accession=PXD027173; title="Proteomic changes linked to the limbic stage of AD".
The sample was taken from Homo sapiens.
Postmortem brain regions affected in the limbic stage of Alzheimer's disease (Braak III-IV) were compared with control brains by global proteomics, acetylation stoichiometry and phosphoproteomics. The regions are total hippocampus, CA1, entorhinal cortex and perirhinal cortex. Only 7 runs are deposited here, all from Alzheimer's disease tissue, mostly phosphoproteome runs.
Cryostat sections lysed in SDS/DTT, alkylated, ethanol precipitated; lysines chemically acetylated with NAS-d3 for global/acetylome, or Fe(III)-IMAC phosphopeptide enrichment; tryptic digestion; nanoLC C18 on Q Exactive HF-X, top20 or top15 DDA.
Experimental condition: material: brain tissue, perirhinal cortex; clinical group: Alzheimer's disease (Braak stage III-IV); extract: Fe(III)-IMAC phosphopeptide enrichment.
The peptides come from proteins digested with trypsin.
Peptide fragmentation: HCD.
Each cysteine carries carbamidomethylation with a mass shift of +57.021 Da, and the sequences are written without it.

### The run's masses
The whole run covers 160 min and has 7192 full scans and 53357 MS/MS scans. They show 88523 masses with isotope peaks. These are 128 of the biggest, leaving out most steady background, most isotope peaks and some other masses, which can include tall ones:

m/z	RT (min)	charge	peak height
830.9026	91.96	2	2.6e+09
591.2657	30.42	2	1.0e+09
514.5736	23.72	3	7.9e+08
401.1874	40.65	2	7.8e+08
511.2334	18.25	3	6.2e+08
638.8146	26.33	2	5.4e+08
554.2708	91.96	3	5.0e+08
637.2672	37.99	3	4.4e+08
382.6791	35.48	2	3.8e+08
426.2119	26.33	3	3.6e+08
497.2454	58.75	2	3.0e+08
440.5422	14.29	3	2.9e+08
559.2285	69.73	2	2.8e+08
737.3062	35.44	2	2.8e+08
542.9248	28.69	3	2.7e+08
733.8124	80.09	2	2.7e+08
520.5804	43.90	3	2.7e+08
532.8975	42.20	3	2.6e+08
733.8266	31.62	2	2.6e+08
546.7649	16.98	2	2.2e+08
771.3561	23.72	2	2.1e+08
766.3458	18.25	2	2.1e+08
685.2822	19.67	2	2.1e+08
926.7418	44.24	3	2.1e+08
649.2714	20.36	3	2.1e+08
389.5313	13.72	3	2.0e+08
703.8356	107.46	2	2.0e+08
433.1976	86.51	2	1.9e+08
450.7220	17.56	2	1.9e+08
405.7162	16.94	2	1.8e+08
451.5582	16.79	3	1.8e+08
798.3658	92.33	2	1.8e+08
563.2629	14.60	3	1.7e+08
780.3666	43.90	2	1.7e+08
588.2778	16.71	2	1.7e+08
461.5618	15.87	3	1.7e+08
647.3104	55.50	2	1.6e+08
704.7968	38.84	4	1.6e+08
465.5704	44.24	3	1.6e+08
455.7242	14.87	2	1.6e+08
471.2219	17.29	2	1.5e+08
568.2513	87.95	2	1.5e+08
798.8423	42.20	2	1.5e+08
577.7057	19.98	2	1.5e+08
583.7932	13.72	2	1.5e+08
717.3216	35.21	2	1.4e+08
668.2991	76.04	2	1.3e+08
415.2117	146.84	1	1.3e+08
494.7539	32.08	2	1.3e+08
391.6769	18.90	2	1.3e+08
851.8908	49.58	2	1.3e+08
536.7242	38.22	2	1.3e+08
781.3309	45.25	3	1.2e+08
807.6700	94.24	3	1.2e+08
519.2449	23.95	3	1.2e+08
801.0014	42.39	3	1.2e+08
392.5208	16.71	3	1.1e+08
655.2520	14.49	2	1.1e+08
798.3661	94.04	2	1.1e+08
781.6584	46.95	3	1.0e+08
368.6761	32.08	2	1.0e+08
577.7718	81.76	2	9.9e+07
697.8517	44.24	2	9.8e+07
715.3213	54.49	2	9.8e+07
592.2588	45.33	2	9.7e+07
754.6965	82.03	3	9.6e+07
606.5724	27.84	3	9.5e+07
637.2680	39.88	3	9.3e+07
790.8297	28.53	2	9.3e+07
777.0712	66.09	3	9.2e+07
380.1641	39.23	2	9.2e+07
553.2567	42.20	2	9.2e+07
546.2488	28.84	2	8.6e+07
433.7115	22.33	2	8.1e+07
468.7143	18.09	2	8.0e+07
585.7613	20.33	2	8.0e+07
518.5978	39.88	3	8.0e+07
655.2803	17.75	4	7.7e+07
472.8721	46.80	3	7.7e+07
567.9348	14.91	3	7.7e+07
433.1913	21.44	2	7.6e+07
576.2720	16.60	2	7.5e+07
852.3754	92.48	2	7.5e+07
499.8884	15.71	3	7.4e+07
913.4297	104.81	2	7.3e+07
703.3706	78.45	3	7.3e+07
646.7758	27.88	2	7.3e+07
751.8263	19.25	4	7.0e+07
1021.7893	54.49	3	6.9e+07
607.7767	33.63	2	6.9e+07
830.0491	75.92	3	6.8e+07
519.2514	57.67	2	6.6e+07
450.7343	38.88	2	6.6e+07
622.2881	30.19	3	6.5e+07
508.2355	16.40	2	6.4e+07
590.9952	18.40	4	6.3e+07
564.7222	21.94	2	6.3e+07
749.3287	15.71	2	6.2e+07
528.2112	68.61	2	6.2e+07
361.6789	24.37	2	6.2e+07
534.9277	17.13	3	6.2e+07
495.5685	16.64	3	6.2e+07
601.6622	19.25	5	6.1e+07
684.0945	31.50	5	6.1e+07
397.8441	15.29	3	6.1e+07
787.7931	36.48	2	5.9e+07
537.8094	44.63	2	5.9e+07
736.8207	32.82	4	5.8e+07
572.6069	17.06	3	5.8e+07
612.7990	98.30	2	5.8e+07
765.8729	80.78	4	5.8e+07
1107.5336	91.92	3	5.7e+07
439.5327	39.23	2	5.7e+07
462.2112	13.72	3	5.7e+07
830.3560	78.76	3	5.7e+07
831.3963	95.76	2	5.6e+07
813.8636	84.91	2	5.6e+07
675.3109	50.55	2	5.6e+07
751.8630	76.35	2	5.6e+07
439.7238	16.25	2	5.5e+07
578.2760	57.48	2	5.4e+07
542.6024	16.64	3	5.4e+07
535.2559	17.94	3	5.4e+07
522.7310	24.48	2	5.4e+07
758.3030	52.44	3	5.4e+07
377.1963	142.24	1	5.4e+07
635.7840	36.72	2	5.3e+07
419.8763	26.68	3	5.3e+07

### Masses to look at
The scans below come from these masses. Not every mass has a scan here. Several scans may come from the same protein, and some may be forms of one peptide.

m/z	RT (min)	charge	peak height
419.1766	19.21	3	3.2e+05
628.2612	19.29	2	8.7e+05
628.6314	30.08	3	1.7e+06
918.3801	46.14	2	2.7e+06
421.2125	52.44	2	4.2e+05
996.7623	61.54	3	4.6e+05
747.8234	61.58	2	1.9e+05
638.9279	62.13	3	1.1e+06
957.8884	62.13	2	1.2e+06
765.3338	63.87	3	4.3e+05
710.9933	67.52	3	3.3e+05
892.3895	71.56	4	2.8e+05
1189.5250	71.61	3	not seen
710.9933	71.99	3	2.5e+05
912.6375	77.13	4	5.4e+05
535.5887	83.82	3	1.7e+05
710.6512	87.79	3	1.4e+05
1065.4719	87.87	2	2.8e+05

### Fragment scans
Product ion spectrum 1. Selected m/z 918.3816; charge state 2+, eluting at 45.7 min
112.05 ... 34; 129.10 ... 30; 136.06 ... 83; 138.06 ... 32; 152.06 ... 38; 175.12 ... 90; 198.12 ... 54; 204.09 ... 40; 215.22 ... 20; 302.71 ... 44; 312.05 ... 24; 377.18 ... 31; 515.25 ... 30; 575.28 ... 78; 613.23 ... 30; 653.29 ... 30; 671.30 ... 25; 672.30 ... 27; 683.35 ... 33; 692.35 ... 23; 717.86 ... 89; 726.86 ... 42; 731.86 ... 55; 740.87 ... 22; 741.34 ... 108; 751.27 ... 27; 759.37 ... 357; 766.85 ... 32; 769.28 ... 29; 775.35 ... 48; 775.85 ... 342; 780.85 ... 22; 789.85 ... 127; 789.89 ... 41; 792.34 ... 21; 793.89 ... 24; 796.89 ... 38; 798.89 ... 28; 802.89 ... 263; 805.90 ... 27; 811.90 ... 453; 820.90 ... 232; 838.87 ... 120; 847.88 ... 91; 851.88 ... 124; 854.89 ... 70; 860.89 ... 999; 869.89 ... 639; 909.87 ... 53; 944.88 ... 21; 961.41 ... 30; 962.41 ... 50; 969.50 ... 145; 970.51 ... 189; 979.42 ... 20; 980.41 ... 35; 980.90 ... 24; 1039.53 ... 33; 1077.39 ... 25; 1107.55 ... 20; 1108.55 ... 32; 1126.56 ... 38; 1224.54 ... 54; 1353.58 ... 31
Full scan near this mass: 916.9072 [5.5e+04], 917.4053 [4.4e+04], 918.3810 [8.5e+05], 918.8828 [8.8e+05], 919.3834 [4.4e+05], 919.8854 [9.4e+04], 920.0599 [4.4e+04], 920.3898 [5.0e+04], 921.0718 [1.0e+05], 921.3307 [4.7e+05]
Leading candidate: TSS(+79.97)KES(+79.97)SPIPSPTSDR
Chance of being right: 0.40
Close rivals: TSS(+79.97)KESS(+79.97)PIPSPTSDR - 0.25; T(+79.97)SSKES(+79.97)SPIPSPTSDR - 0.05; T(+79.97)SSKESS(+79.97)PIPSPTSDR - 0.05; another sequence or form - 0.25
Too few site-determining ions to place the modification firmly.
From: Spectrin beta chain, non-erythrocytic 1 (SPTBN1, Q01082), if the peptide is right
Ions assigned (top candidate): 175.12 y1; 377.18 y3; 575.28 y5; 759.37 y7; 969.50 y9; 613.23 b5; 1077.39 b9; 775.35 y14-H3PO4(2+); 515.25 b5-H3PO4; 769.28 b7-H3PO4; 979.42 b9-H3PO4; 909.87 precursor-NH3(2+)

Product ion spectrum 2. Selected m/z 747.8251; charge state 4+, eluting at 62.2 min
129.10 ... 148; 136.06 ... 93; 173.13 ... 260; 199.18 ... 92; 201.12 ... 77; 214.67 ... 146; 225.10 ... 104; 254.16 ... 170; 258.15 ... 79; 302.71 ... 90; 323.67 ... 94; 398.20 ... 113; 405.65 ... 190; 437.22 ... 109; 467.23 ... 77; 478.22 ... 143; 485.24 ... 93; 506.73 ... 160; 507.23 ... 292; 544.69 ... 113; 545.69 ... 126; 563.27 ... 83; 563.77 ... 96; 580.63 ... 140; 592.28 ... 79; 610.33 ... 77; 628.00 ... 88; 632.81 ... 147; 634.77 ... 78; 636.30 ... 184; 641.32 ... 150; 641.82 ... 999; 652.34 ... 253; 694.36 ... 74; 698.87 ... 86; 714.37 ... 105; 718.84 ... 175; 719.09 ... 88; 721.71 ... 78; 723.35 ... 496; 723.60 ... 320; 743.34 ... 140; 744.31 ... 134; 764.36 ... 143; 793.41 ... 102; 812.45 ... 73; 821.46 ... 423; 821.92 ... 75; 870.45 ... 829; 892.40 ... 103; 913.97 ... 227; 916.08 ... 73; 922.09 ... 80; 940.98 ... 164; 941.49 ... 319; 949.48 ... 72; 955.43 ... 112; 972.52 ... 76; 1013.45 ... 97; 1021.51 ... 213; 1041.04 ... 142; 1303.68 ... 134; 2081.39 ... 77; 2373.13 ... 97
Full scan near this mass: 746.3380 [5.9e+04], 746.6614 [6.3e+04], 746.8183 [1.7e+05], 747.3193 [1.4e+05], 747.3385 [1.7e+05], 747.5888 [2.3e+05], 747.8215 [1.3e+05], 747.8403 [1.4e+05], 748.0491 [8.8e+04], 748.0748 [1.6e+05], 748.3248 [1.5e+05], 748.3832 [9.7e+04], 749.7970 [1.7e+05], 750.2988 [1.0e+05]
Leading candidate: RPPS(+79.97)PEPSTKVS(+79.97)EEAESQQQWDTSK
Chance of being right: 0.25
Close rivals: RPPS(+79.97)PEPS(+79.97)TKVSEEAESQQQWDTSK - 0.20; RPPS(+79.97)PEPST(+79.97)KVSEEAESQQQWDTSK - 0.15; another sequence or form - 0.40
Too few site-determining ions to place the modification firmly.
From: Spectrin beta chain, non-erythrocytic 1 (SPTBN1, Q01082), if the peptide is right
Ions assigned (top candidate): 636.30 y5; 764.36 y6; 254.16 b2; 744.31 b6; 129.10 y1-H2O; 323.67 b6-H3PO4(2+)

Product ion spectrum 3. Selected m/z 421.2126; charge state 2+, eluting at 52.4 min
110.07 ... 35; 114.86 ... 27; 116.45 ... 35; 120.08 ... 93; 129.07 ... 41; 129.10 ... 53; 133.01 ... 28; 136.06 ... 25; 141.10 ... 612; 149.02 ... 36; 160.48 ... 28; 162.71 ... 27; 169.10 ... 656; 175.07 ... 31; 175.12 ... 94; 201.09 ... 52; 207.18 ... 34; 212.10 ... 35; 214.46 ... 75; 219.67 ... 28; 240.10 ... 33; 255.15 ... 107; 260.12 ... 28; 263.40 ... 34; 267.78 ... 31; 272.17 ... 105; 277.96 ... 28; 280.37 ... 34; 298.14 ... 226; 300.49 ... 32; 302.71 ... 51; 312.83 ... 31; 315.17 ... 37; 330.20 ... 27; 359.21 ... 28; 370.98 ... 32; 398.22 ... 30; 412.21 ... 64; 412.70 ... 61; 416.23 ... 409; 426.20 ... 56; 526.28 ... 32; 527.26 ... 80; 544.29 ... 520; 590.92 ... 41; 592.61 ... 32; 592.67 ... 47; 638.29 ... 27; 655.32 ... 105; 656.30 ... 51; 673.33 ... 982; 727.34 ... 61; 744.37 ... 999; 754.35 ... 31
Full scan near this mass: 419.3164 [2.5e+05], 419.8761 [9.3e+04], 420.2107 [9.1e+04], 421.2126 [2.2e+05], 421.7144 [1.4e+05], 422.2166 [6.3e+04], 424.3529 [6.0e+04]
Leading candidate: PAEQGSPR
Chance of being right: 0.99
From: Spectrin beta chain, non-erythrocytic 1 (SPTBN1, Q01082)
Ions assigned: 175.12 y1; 272.17 y2; 359.21 y3; 416.23 y4; 544.29 y5; 673.33 y6; 744.37 y7; 169.10 b2; 298.14 b3; 426.20 b4; 255.15 y2-NH3; 398.22 y4-H2O; 526.28 y5-H2O; 527.26 y5-NH3; 655.32 y6-H2O; 656.30 y6-NH3; 727.34 y7-NH3; 141.10 a2; 412.21 precursor-H2O(2+); 412.70 precursor-NH3(2+); 201.09 internal-AE

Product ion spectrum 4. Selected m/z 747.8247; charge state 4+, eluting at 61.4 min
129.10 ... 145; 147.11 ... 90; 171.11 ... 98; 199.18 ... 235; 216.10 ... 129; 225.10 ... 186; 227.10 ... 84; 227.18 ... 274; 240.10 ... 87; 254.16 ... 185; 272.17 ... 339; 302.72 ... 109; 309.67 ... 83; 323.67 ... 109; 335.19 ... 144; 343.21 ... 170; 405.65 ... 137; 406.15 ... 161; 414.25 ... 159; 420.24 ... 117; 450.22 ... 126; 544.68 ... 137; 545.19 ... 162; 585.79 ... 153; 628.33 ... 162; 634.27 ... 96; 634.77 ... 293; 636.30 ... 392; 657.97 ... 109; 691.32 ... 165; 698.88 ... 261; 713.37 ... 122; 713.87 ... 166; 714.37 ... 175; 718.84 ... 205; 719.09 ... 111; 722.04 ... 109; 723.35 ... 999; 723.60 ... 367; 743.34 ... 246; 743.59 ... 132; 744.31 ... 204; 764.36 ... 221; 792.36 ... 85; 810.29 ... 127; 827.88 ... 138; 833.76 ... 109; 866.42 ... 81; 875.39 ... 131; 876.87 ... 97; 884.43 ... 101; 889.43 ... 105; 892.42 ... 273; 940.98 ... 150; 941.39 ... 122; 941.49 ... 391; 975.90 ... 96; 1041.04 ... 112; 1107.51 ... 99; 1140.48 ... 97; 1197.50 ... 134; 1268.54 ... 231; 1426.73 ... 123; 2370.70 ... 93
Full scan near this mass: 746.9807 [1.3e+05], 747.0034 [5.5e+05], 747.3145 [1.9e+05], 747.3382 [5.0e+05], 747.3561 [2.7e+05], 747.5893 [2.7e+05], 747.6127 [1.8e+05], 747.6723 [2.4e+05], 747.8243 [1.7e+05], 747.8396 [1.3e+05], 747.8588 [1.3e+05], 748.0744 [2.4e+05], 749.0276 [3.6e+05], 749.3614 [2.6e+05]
Leading candidate: RPPS(+79.97)PEPSTKVS(+79.97)EEAESQQQWDTSK
Chance of being right: 0.40
Close rivals: RPPS(+79.97)PEPS(+79.97)TKVSEEAESQQQWDTSK - 0.35; RPPS(+79.97)PEPST(+79.97)KVSEEAESQQQWDTSK - 0.25
Too few site-determining ions to place the modification firmly.
From: Spectrin beta chain, non-erythrocytic 1 (SPTBN1, Q01082)
Ions assigned (top candidate): 147.11 y1; 335.19 y3; 450.22 y4; 636.30 y5; 764.36 y6; 892.42 y7; 1107.51 y9; 254.16 b2; 744.31 b6; 876.87 b15(2+); 941.39 b16(2+); 129.10 y1-H2O; 875.39 y7-NH3; 420.24 b4-H3PO4; 323.67 b6-H3PO4(2+); 792.36 b14-H3PO4(2+); 827.88 b15-H3PO4(2+); 975.90 b17-H2O(2+)

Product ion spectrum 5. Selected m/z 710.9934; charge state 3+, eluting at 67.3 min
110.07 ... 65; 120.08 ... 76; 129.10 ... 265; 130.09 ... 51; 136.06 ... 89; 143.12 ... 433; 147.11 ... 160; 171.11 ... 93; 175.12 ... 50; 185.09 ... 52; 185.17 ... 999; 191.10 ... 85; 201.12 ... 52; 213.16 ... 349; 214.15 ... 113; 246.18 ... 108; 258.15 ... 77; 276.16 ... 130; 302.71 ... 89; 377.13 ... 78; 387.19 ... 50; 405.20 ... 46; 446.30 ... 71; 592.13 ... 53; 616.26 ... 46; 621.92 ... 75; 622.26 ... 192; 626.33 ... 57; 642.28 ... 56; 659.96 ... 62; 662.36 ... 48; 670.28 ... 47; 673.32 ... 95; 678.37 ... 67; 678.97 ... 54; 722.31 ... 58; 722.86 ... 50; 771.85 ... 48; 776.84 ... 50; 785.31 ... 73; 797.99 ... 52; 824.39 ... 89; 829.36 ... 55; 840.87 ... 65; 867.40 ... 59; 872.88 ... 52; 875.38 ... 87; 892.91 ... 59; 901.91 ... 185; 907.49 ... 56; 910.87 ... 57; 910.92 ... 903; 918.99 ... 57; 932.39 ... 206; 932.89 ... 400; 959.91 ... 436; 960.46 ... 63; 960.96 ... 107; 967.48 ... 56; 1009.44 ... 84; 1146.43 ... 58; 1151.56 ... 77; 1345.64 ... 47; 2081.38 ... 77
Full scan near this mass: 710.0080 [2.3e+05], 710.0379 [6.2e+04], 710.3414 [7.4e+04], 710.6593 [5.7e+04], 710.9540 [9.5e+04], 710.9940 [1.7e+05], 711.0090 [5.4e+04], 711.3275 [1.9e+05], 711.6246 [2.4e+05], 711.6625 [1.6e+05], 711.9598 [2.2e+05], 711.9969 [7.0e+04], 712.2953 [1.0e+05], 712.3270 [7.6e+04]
Leading candidate: IVSSSDVGHDEYS(+79.97)TQSLVK
Chance of being right: 0.70
Close rivals: IVSSSDVGHDEYST(+79.97)QSLVK - 0.25
Too few site-determining ions to place the modification firmly.
From: Spectrin beta chain, non-erythrocytic 1 (SPTBN1, Q01082)
Ions assigned (top candidate): 147.11 y1; 246.18 y2; 446.30 y4; 722.31 y12(2+); 771.85 y13(2+); 829.36 y14(2+); 872.88 y15(2+); 959.91 y17(2+); 1009.44 y18(2+); 213.16 b2; 129.10 y1-H2O; 130.09 y1-NH3; 824.39 y7-H2O; 907.49 y8-H3PO4; 1151.56 y10-H3PO4; 616.26 y10-H2O(2+); 1345.64 y12-H3PO4; 673.32 y12-H3PO4(2+); 722.86 y13-H3PO4(2+); 867.40 y16-H3PO4(2+); 910.92 y17-H3PO4(2+); 960.46 y18-H3PO4(2+); 185.17 a2; 201.12 internal-SL; 377.13 internal-SSSD; 110.07 imm(H); 960.96 y18-H3PO4(2+) 13C

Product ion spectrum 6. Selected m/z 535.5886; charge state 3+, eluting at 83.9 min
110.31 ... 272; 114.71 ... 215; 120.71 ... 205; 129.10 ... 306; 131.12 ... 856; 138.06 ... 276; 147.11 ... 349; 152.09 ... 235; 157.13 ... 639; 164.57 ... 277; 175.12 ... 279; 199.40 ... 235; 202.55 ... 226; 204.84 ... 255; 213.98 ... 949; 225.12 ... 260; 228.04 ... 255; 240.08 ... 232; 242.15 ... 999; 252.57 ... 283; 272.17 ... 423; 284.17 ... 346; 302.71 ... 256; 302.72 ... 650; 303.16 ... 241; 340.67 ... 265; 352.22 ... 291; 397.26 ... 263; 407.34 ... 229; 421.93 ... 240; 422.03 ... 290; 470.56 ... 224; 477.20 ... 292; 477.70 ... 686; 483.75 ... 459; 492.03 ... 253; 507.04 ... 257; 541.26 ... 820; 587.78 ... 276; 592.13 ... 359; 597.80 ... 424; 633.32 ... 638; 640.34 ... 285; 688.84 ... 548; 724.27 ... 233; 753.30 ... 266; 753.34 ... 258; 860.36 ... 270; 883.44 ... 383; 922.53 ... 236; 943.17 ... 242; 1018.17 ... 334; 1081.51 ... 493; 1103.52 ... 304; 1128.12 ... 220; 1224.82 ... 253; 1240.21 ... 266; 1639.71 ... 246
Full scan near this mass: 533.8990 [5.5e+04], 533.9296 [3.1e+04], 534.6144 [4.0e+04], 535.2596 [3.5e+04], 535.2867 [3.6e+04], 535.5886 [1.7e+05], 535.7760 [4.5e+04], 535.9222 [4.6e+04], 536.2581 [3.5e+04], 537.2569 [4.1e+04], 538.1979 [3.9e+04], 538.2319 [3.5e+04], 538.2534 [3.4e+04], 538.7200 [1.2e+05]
Leading candidate: LQALDT(+79.97)GWNELHK
Chance of being right: 0.99
From: Spectrin beta chain, non-erythrocytic 1 (SPTBN1, Q01082)
Ions assigned: 147.11 y1; 284.17 y2; 397.26 y3; 640.34 y5; 883.44 y7; 242.15 b2; 129.10 y1-H2O; 483.75 y8-H3PO4(2+); 1081.51 y9-H3PO4; 541.26 y9-H3PO4(2+); 597.80 y10-H3PO4(2+); 633.32 y11-H3PO4(2+); 225.12 b2-NH3

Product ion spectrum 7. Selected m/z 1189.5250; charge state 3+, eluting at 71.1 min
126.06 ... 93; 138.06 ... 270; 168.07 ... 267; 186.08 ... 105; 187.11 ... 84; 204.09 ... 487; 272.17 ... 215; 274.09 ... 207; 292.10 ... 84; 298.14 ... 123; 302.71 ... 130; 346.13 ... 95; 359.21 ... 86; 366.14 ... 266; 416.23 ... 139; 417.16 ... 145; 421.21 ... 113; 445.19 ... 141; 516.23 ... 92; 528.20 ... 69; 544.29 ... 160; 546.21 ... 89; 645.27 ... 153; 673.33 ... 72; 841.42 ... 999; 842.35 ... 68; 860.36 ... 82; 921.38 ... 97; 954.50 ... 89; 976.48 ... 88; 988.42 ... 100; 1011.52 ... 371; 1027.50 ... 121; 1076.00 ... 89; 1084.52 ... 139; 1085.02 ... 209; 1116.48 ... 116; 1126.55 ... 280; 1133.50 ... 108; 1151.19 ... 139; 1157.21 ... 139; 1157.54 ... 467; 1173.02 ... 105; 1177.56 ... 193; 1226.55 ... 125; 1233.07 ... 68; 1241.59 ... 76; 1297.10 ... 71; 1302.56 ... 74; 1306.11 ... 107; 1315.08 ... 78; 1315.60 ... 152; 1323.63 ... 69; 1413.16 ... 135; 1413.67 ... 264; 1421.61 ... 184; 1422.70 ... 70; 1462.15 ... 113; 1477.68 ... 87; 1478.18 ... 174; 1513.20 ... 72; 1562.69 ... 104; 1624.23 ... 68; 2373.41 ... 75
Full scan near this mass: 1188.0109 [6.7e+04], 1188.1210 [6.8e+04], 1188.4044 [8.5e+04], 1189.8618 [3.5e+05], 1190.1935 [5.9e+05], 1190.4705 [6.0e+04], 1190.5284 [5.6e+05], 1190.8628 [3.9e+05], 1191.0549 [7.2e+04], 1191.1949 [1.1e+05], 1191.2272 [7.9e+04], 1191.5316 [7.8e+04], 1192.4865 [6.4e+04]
Compared with scan 3, the neutral mass is about 2725.14 Da heavier. Recurring here: that scan's y2, y3, y4, y5 and y6.
Leading candidate: VSEEAESQQQWDTS(+79.97)KGEQVSQNGLPAEQGSPR
Chance of being right: 0.55
Close rivals: VSEEAESQQQWDTSKGEQVS(+79.97)QNGLPAEQGSPR - 0.20; VSEEAESQQQWDT(+79.97)SKGEQVSQNGLPAEQGSPR - 0.15
Too few site-determining ions to place the modification firmly.
From: Spectrin beta chain, non-erythrocytic 1 (SPTBN1, Q01082)
Ions assigned (top candidate): 272.17 y2; 359.21 y3; 416.23 y4; 544.29 y5; 673.33 y6; 841.42 y8; 421.21 y8(2+); 954.50 y9; 1011.52 y10; 187.11 b2; 445.19 b4; 516.23 b5; 645.27 b6; 860.36 b8; 988.42 b9; 1116.48 b10; 1302.56 b11; 1323.63 y13-NH3; 1422.70 y14-NH3; 298.14 b3-H2O; 842.35 b8-H2O; 346.13 internal-SEE; 417.16 internal-SEEA

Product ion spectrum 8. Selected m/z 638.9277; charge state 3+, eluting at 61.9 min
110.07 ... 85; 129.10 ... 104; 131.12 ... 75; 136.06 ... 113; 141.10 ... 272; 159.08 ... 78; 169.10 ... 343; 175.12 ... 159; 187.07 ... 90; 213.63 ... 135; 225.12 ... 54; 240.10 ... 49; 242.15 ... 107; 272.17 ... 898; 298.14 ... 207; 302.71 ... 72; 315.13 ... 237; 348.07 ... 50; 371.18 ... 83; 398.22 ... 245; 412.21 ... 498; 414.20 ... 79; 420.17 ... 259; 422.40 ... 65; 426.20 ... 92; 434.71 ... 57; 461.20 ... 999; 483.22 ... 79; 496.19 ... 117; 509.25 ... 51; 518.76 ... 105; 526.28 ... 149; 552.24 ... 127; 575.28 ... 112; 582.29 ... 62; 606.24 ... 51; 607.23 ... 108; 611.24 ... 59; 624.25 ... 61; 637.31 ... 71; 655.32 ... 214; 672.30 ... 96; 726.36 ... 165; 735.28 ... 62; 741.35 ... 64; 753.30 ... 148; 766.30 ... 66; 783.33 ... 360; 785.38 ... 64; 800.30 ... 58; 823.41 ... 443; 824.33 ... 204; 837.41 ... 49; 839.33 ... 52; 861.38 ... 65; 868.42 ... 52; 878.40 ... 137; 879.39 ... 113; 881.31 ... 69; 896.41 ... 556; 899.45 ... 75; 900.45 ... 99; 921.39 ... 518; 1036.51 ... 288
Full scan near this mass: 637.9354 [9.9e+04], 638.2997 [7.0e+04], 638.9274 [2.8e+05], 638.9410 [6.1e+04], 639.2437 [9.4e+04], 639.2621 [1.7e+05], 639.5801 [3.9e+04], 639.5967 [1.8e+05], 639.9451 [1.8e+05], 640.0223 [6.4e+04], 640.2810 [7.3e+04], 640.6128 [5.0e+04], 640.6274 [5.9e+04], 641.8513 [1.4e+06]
Leading candidate: GEQVS(+79.97)QN(+0.98)GLPAEQGS(+79.97)PR
Chance of being right: 0.85
Close rivals: GEQVS(+79.97)Q(+0.98)NGLPAEQGS(+79.97)PR - 0.05
From: Spectrin beta chain, non-erythrocytic 1 (SPTBN1, Q01082)
Ions assigned (top candidate): 175.12 y1; 272.17 y2; 496.19 y4; 624.25 y5; 753.30 y6; 824.33 y7; 921.39 y8; 461.20 y8(2+); 187.07 b2; 315.13 b3; 414.20 b4; 881.31 b8; 398.22 y4-H3PO4; 526.28 y5-H3PO4; 606.24 y5-H2O; 607.23 y5-NH3; 655.32 y6-H3PO4; 735.28 y6-H2O; 726.36 y7-H3PO4; 823.41 y8-H3PO4; 412.21 y8-H3PO4(2+); 483.22 b5-H3PO4; 783.33 b8-H3PO4; 896.41 b9-H3PO4; 159.08 a2; 141.10 internal-PA-CO; 169.10 internal-PA; 298.14 internal-PAE; 426.20 internal-PAEQ

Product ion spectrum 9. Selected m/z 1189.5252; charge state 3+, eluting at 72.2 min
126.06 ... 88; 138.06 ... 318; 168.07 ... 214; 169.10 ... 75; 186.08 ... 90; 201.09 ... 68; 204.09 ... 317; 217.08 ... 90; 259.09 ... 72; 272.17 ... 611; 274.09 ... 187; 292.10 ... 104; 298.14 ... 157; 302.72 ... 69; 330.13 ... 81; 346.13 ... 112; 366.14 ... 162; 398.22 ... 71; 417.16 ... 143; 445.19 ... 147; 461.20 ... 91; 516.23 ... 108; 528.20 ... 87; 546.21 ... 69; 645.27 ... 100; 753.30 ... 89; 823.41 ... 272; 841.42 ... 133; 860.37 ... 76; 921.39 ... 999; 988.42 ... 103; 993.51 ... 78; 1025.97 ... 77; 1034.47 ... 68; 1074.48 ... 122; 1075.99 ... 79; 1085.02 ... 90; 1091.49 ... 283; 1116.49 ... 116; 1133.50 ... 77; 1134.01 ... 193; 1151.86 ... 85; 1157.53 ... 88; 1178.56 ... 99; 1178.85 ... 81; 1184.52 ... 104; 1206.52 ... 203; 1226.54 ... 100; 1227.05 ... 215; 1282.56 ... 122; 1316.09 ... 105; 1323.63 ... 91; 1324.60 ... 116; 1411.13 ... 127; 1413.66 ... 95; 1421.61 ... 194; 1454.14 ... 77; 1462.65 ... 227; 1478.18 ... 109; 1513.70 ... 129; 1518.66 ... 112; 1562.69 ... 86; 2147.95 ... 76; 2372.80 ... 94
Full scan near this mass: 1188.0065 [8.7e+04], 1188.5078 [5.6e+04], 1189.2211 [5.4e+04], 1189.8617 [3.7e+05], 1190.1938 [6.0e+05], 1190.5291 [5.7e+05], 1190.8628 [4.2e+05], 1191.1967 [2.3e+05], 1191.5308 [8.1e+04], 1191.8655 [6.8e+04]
Relative to scan 8, this peptide measures about 1651.79 Da heavier. Recurring here: scan 8's y2, y6, y8 and y8(2+).
Leading candidate: VSEEAESQQQWDTSKGEQVSQNGLPAEQGS(+79.97)PR
Chance of being right: 0.90
From: Spectrin beta chain, non-erythrocytic 1 (SPTBN1, Q01082)
Ions assigned: 272.17 y2; 753.30 y6; 921.39 y8; 461.20 y8(2+); 1034.47 y9; 1091.49 y10; 445.19 b4; 516.23 b5; 645.27 b6; 860.37 b8; 988.42 b9; 1116.49 b10; 398.22 y4-H3PO4; 823.41 y8-H3PO4; 993.51 y10-H3PO4; 169.10 b2-H2O; 298.14 b3-H2O; 330.13 internal-EEA; 346.13 internal-SEE; 417.16 internal-SEEA

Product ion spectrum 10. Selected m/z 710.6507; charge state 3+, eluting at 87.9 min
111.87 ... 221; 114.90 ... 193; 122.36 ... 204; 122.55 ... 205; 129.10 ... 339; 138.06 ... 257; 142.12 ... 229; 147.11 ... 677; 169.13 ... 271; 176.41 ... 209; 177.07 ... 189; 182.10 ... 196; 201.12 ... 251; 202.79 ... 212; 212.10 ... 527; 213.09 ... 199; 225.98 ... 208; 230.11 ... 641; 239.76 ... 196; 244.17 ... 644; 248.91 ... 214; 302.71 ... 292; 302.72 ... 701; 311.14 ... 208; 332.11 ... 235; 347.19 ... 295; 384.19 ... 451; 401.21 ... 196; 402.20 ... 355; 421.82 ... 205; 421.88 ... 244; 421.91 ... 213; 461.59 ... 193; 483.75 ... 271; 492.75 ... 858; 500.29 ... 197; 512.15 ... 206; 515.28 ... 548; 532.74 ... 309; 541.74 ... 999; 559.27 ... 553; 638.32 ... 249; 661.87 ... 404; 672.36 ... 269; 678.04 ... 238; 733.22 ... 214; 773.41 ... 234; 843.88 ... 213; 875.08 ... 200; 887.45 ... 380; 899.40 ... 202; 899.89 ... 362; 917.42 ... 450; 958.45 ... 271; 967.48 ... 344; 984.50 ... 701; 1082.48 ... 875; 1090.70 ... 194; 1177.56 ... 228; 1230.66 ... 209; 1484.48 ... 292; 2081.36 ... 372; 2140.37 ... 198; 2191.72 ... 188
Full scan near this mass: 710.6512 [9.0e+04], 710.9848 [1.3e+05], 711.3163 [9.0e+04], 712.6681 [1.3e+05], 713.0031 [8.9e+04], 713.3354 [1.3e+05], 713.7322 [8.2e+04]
Leading candidate: TQTAIASEDMPNTLT(+79.97)EAEK
Chance of being right: 0.99
From: Spectrin beta chain, non-erythrocytic 1 (SPTBN1, Q01082)
Ions assigned: 147.11 y1; 347.19 y3; 1082.48 y9; 541.74 y9(2+); 230.11 b2; 402.20 b4; 515.28 b5; 917.42 b9; 129.10 y1-H2O; 559.27 y5-H3PO4; 672.36 y6-H3PO4; 773.41 y7-H3PO4; 887.45 y8-H3PO4; 984.50 y9-H3PO4; 492.75 y9-H3PO4(2+); 532.74 y9-H2O(2+); 212.10 b2-H2O; 213.09 b2-NH3; 384.19 b4-H2O; 332.11 internal-SED

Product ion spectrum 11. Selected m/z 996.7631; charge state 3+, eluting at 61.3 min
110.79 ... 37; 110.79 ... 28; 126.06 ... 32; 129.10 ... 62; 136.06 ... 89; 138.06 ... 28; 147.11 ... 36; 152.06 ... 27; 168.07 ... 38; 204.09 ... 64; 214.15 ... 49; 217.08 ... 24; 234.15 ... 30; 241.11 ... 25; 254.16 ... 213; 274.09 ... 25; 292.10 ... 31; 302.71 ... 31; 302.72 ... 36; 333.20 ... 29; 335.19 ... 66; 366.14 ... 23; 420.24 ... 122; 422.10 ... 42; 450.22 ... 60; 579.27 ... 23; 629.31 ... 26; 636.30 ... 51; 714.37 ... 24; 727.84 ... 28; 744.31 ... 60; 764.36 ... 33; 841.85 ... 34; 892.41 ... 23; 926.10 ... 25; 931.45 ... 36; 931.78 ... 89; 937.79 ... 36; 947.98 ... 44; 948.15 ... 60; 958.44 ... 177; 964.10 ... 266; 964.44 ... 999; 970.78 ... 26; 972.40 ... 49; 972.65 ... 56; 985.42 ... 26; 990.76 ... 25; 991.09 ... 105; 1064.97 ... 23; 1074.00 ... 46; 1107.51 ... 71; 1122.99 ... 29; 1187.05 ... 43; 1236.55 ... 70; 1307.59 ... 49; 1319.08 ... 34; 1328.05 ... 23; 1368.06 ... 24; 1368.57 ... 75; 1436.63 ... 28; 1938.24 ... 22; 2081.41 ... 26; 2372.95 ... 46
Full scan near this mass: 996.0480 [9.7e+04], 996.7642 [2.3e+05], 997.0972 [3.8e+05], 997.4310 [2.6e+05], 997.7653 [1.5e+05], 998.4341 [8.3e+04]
Leading candidate: RPPS(+79.97)PEPSTKVS(+79.97)EEAESQQQWDTSK
Chance of being right: 0.95
From: Spectrin beta chain, non-erythrocytic 1 (SPTBN1, Q01082)
Ions assigned: 147.11 y1; 234.15 y2; 335.19 y3; 450.22 y4; 636.30 y5; 764.36 y6; 1107.51 y9; 1236.55 y10; 1307.59 y11; 1436.63 y12; 1122.99 y19(2+); 1368.06 y23(2+); 254.16 b2; 744.31 b6; 579.27 b10(2+); 129.10 y1-H2O; 1074.00 y19-H3PO4(2+); 1187.05 y21-H3PO4(2+); 1319.08 y23-H3PO4(2+); 333.20 b3-H2O; 420.24 b4-H3PO4; 727.84 b13-H3PO4(2+); 964.10 precursor-H3PO4(3+); 990.76 precursor-H2O(3+); 991.09 precursor-NH3(3+); 1368.57 y23(2+) 13C

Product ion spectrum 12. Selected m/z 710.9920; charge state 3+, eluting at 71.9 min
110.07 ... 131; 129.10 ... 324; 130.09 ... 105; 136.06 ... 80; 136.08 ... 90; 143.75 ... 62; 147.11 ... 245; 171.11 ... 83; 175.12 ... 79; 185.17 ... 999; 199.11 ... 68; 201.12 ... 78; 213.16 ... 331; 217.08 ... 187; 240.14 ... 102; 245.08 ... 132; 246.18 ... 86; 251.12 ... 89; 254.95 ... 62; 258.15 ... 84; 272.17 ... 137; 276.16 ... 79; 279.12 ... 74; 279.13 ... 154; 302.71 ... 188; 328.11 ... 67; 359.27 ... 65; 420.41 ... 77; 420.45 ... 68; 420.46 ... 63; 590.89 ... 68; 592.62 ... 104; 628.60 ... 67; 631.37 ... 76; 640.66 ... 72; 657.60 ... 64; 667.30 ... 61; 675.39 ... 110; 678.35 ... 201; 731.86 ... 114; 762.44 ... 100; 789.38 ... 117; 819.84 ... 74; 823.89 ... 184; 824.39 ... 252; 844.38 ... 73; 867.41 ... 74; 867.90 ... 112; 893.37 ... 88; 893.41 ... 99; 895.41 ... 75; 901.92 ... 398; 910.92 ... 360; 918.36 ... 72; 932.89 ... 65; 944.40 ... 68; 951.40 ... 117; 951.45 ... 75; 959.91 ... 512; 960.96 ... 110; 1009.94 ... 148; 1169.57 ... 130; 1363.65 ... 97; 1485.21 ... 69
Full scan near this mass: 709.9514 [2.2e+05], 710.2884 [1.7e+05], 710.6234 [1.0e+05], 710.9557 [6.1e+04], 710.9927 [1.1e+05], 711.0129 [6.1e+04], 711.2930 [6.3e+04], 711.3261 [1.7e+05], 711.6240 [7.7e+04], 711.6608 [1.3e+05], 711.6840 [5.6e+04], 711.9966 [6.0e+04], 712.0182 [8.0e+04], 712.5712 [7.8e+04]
Leading candidate: IVSSS(+79.97)DVGHDEYSTQSLVK
Chance of being right: 0.90
Close rivals: IVSS(+79.97)SDVGHDEYSTQSLVK - 0.05
Too few site-determining ions to place the modification firmly.
From: Spectrin beta chain, non-erythrocytic 1 (SPTBN1, Q01082)
Ions assigned (top candidate): 147.11 y1; 246.18 y2; 359.27 y3; 762.44 y7; 1169.57 y10; 1363.65 y12; 731.86 y13(2+); 789.38 y14(2+); 959.91 y17(2+); 213.16 b2; 129.10 y1-H2O; 130.09 y1-NH3; 823.89 y15-H3PO4(2+); 867.41 y16-H3PO4(2+); 910.92 y17-H3PO4(2+); 951.40 y17-NH3(2+); 944.40 b9-H2O; 185.17 a2; 201.12 internal-SL; 217.08 internal-DE-CO; 245.08 internal-DE; 110.07 imm(H); 136.08 imm(Y); 824.39 y15-H3PO4(2+) 13C; 867.90 y16-H3PO4(2+) 13C

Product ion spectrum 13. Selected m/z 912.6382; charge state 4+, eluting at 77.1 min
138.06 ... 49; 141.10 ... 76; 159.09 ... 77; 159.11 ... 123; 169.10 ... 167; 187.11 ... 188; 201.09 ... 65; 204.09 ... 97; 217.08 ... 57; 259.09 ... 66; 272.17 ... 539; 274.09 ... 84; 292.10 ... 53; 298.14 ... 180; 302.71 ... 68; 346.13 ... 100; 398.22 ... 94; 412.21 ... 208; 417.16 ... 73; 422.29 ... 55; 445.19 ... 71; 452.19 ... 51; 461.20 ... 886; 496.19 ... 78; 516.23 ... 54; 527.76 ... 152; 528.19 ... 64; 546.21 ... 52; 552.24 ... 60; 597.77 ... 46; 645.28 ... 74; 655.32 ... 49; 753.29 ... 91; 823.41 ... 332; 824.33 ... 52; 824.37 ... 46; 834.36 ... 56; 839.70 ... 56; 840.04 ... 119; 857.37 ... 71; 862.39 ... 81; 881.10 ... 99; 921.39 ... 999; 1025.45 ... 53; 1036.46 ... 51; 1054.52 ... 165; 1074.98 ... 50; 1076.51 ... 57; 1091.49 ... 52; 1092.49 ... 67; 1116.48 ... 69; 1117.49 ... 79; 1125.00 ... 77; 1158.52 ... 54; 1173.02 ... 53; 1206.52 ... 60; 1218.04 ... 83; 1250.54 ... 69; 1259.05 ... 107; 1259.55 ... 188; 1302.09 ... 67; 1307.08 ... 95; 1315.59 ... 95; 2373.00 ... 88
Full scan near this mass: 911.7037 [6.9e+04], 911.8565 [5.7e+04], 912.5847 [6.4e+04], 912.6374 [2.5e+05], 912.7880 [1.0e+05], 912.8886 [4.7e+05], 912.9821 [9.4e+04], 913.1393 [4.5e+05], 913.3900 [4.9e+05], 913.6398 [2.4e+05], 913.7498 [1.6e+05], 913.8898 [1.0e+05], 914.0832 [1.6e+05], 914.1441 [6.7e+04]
Compared with scan 9, this peptide measures about 80.97 Da heavier. The peaks in common include scan 9's b5, b6, b10, y2, y6, y8, y8(2+) and y10.
Leading candidate: VSEEAESQQQWDT(+79.97)SKGEQVSQN(+0.98)GLPAEQGS(+79.97)PR
Chance of being right: 0.80
Close rivals: another sequence or form - 0.20
From: Spectrin beta chain, non-erythrocytic 1 (SPTBN1, Q01082), if the peptide is right
Ions assigned: 272.17 y2; 496.19 y4; 753.29 y6; 824.33 y7; 921.39 y8; 461.20 y8(2+); 1091.49 y10; 1206.52 y11; 187.11 b2; 445.19 b4; 516.23 b5; 645.28 b6; 1116.48 b10; 398.22 y4-H3PO4; 655.32 y6-H3PO4; 823.41 y8-H3PO4; 412.21 y8-H3PO4(2+); 452.19 y8-H2O(2+); 169.10 b2-H2O; 298.14 b3-H2O; 159.11 a2; 201.09 internal-EA; 217.08 internal-SE; 259.09 internal-EE; 346.13 internal-SEE; 417.16 internal-SEEA; 159.09 imm(W); 1092.49 y10 13C; 1117.49 b10 13C

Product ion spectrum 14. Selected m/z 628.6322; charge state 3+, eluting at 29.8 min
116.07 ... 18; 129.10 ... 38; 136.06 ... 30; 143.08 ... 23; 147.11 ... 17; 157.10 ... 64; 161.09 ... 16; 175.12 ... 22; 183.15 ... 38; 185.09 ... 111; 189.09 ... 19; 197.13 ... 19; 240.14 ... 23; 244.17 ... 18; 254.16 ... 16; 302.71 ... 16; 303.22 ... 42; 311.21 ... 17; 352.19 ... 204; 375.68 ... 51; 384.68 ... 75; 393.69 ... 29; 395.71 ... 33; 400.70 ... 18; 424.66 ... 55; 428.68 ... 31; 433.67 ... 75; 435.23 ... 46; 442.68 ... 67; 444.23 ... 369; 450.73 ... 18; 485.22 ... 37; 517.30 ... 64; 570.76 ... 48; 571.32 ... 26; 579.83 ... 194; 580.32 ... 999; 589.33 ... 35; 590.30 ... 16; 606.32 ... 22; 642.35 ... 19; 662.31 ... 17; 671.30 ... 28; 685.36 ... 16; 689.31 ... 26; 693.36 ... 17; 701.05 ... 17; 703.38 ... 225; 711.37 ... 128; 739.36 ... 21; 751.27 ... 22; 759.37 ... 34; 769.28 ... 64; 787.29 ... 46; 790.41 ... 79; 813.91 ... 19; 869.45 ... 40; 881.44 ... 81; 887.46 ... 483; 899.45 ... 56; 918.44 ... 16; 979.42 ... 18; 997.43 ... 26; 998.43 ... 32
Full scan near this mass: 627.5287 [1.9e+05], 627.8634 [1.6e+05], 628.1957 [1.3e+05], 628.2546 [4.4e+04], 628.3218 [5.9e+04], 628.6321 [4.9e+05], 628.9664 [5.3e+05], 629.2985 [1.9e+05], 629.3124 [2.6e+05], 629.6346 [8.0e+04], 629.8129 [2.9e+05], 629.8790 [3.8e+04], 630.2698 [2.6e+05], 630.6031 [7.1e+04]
Leading candidate: TSSKESS(+79.97)PIPSPTSDRK
Chance of being right: 0.55
Close rivals: TSS(+79.97)KESSPIPSPTSDRK - 0.20; TSSKES(+79.97)SPIPSPTSDRK - 0.15
Too few site-determining ions to place the modification firmly.
From: Spectrin beta chain, non-erythrocytic 1 (SPTBN1, Q01082)
Ions assigned (top candidate): 147.11 y1; 303.22 y2; 606.32 y5; 703.38 y6; 352.19 y6(2+); 790.41 y7; 395.71 y7(2+); 887.46 y8; 444.23 y8(2+); 189.09 b2; 787.29 b7; 442.68 b8(2+); 997.43 b9; 129.10 y1-H2O; 685.36 y6-H2O; 869.45 y8-H2O; 435.23 y8-H2O(2+); 689.31 b7-H3PO4; 769.28 b7-H2O; 393.69 b8-H3PO4(2+); 433.67 b8-H2O(2+); 899.45 b9-H3PO4; 979.42 b9-H2O; 161.09 a2; 157.10 internal-PS-CO; 185.09 internal-PS; 998.43 b9 13C

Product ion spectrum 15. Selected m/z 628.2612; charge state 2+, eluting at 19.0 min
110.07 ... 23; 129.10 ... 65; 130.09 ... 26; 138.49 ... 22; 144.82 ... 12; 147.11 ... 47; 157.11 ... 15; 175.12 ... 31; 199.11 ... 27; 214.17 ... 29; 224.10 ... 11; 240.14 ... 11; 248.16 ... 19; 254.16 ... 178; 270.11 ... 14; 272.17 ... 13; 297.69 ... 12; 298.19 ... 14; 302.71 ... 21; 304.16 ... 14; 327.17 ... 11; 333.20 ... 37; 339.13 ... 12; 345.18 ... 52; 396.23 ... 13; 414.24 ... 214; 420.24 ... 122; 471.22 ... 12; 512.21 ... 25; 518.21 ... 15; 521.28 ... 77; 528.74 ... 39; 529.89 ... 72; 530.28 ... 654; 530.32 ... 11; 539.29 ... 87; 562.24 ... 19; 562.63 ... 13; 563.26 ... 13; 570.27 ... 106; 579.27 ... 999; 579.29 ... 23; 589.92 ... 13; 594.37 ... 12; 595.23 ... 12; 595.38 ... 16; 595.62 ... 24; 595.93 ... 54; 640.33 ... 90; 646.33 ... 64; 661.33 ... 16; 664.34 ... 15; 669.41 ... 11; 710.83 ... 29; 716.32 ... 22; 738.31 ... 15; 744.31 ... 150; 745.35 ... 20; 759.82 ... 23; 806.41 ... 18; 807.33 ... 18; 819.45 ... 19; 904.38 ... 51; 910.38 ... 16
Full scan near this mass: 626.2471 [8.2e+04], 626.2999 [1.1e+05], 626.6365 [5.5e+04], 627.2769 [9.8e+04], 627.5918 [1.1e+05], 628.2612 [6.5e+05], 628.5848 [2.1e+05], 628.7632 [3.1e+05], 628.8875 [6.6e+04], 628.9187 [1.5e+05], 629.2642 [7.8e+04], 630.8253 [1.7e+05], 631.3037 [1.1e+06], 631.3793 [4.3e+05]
Relative to scan 11, this peptide measures about 1732.76 Da lighter. Shared peaks include that scan's b2, b6 and y1.
Leading candidate: RPPS(+79.97)PEPS(+79.97)TK
Chance of being right: 0.98
From: Spectrin beta chain, non-erythrocytic 1 (SPTBN1, Q01082)
Ions assigned: 147.11 y1; 248.16 y2; 512.21 y4; 738.31 y6; 254.16 b2; 518.21 b4; 744.31 b6; 129.10 y1-H2O; 130.09 y1-NH3; 414.24 y4-H3PO4; 640.33 y6-H3PO4; 807.33 y7-H3PO4; 904.38 y8-H3PO4; 333.20 b3-H2O; 420.24 b4-H3PO4; 646.33 b6-H3PO4; 910.38 b8-H3PO4; 716.32 a6; 579.27 precursor-H3PO4(2+)

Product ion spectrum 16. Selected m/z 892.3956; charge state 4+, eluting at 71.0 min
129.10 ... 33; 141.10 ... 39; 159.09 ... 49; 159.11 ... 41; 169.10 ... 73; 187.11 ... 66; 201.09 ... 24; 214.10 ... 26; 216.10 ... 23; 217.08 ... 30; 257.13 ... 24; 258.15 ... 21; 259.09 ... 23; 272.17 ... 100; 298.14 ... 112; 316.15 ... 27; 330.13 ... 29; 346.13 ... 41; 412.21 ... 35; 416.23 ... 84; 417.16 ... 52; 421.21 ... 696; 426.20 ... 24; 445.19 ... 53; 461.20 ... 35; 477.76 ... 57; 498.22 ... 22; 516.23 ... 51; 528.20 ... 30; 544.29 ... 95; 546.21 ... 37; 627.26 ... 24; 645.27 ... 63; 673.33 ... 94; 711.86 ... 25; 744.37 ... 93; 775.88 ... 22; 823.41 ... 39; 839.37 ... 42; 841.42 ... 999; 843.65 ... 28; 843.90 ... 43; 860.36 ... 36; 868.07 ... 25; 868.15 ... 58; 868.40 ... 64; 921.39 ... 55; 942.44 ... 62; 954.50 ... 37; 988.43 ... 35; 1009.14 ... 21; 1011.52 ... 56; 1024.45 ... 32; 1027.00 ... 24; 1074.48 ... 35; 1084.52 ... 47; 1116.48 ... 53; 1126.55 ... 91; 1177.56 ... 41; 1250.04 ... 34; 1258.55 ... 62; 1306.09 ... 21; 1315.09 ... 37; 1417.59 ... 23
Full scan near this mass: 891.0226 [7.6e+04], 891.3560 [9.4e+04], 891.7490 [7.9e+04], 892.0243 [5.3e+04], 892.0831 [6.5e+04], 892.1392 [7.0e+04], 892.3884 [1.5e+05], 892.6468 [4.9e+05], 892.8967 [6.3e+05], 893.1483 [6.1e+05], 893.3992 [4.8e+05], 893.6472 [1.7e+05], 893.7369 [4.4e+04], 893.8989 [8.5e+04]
The same neutral mass as scan 9, at another charge. A modification may sit on another residue here, which would move the fragments between the two sites. Recurring here: scan 9's b4, b5, b6, b8, b9, b10 and y2.
Leading candidate: VSEEAESQQQWDTSKGEQVS(+79.97)QNGLPAEQGSPR
Chance of being right: 0.70
Close rivals: VSEEAESQQQWDTS(+79.97)KGEQVSQNGLPAEQGSPR - 0.10; another sequence or form - 0.20
Too few site-determining ions to place the modification firmly.
From: Spectrin beta chain, non-erythrocytic 1 (SPTBN1, Q01082)
Ions assigned (top candidate): 272.17 y2; 416.23 y4; 544.29 y5; 673.33 y6; 744.37 y7; 841.42 y8; 421.21 y8(2+); 954.50 y9; 477.76 y9(2+); 1011.52 y10; 187.11 b2; 316.15 b3; 445.19 b4; 516.23 b5; 645.27 b6; 860.36 b8; 988.43 b9; 1116.48 b10; 1417.59 b12; 1024.45 b18(2+); 823.41 y8-H2O; 412.21 y8-H2O(2+); 169.10 b2-H2O; 298.14 b3-H2O; 498.22 b5-H2O; 627.26 b6-H2O; 159.11 a2; 201.09 internal-EA; 216.10 internal-SQ; 217.08 internal-SE; 257.13 internal-QQ; 259.09 internal-EE; 330.13 internal-EEA; 346.13 internal-SEE; 417.16 internal-SEEA; 426.20 internal-PAEQ; 159.09 imm(W)

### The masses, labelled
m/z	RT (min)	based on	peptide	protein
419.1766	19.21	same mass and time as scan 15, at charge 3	RPPS(+79.97)PEPS(+79.97)TK	SPTBN1
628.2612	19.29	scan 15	RPPS(+79.97)PEPS(+79.97)TK	SPTBN1
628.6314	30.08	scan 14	TSSKESS(+79.97)PIPSPTSDRK (site uncertain)	SPTBN1
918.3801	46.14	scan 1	TSS(+79.97)KES(+79.97)SPIPSPTSDR (only a guess)	SPTBN1, if the peptide is right
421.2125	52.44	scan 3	PAEQGSPR	SPTBN1
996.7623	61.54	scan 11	RPPS(+79.97)PEPSTKVS(+79.97)EEAESQQQWDTSK	SPTBN1
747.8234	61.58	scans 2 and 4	RPPS(+79.97)PEPSTKVS(+79.97)EEAESQQQWDTSK (site uncertain)	SPTBN1
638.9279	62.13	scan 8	GEQVS(+79.97)QN(+0.98)GLPAEQGS(+79.97)PR	SPTBN1
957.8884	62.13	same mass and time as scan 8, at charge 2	GEQVS(+79.97)QN(+0.98)GLPAEQGS(+79.97)PR	SPTBN1
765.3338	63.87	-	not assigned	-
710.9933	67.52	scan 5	IVSSSDVGHDEYS(+79.97)TQSLVK (site uncertain)	SPTBN1
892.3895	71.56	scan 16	VSEEAESQQQWDTSKGEQVS(+79.97)QNGLPAEQGSPR (site uncertain)	SPTBN1
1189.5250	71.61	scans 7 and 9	VSEEAESQQQWDTSKGEQVSQNGLPAEQGS(+79.97)PR	SPTBN1
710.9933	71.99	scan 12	IVSSS(+79.97)DVGHDEYSTQSLVK (site uncertain)	SPTBN1
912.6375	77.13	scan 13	VSEEAESQQQWDT(+79.97)SKGEQVSQN(+0.98)GLPAEQGS(+79.97)PR (uncertain)	SPTBN1, if the peptide is right
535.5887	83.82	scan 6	LQALDT(+79.97)GWNELHK	SPTBN1
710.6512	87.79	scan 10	TQTAIASEDMPNTLT(+79.97)EAEK	SPTBN1
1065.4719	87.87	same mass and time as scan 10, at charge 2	TQTAIASEDMPNTLT(+79.97)EAEK	SPTBN1

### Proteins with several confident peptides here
- Scans 3, 4, 5, 6, 7, 8, 9, 10, 11, 12, 14, 15 and 16: 9 peptides of Spectrin beta chain, non-erythrocytic 1 (SPTBN1, Q01082). These scans cover residues 766-784, 1081-1099, 1144-1156, 2099-2140 and 2159-2175 of its 2364 residues. Scans 1, 2 and 13 may belong here too.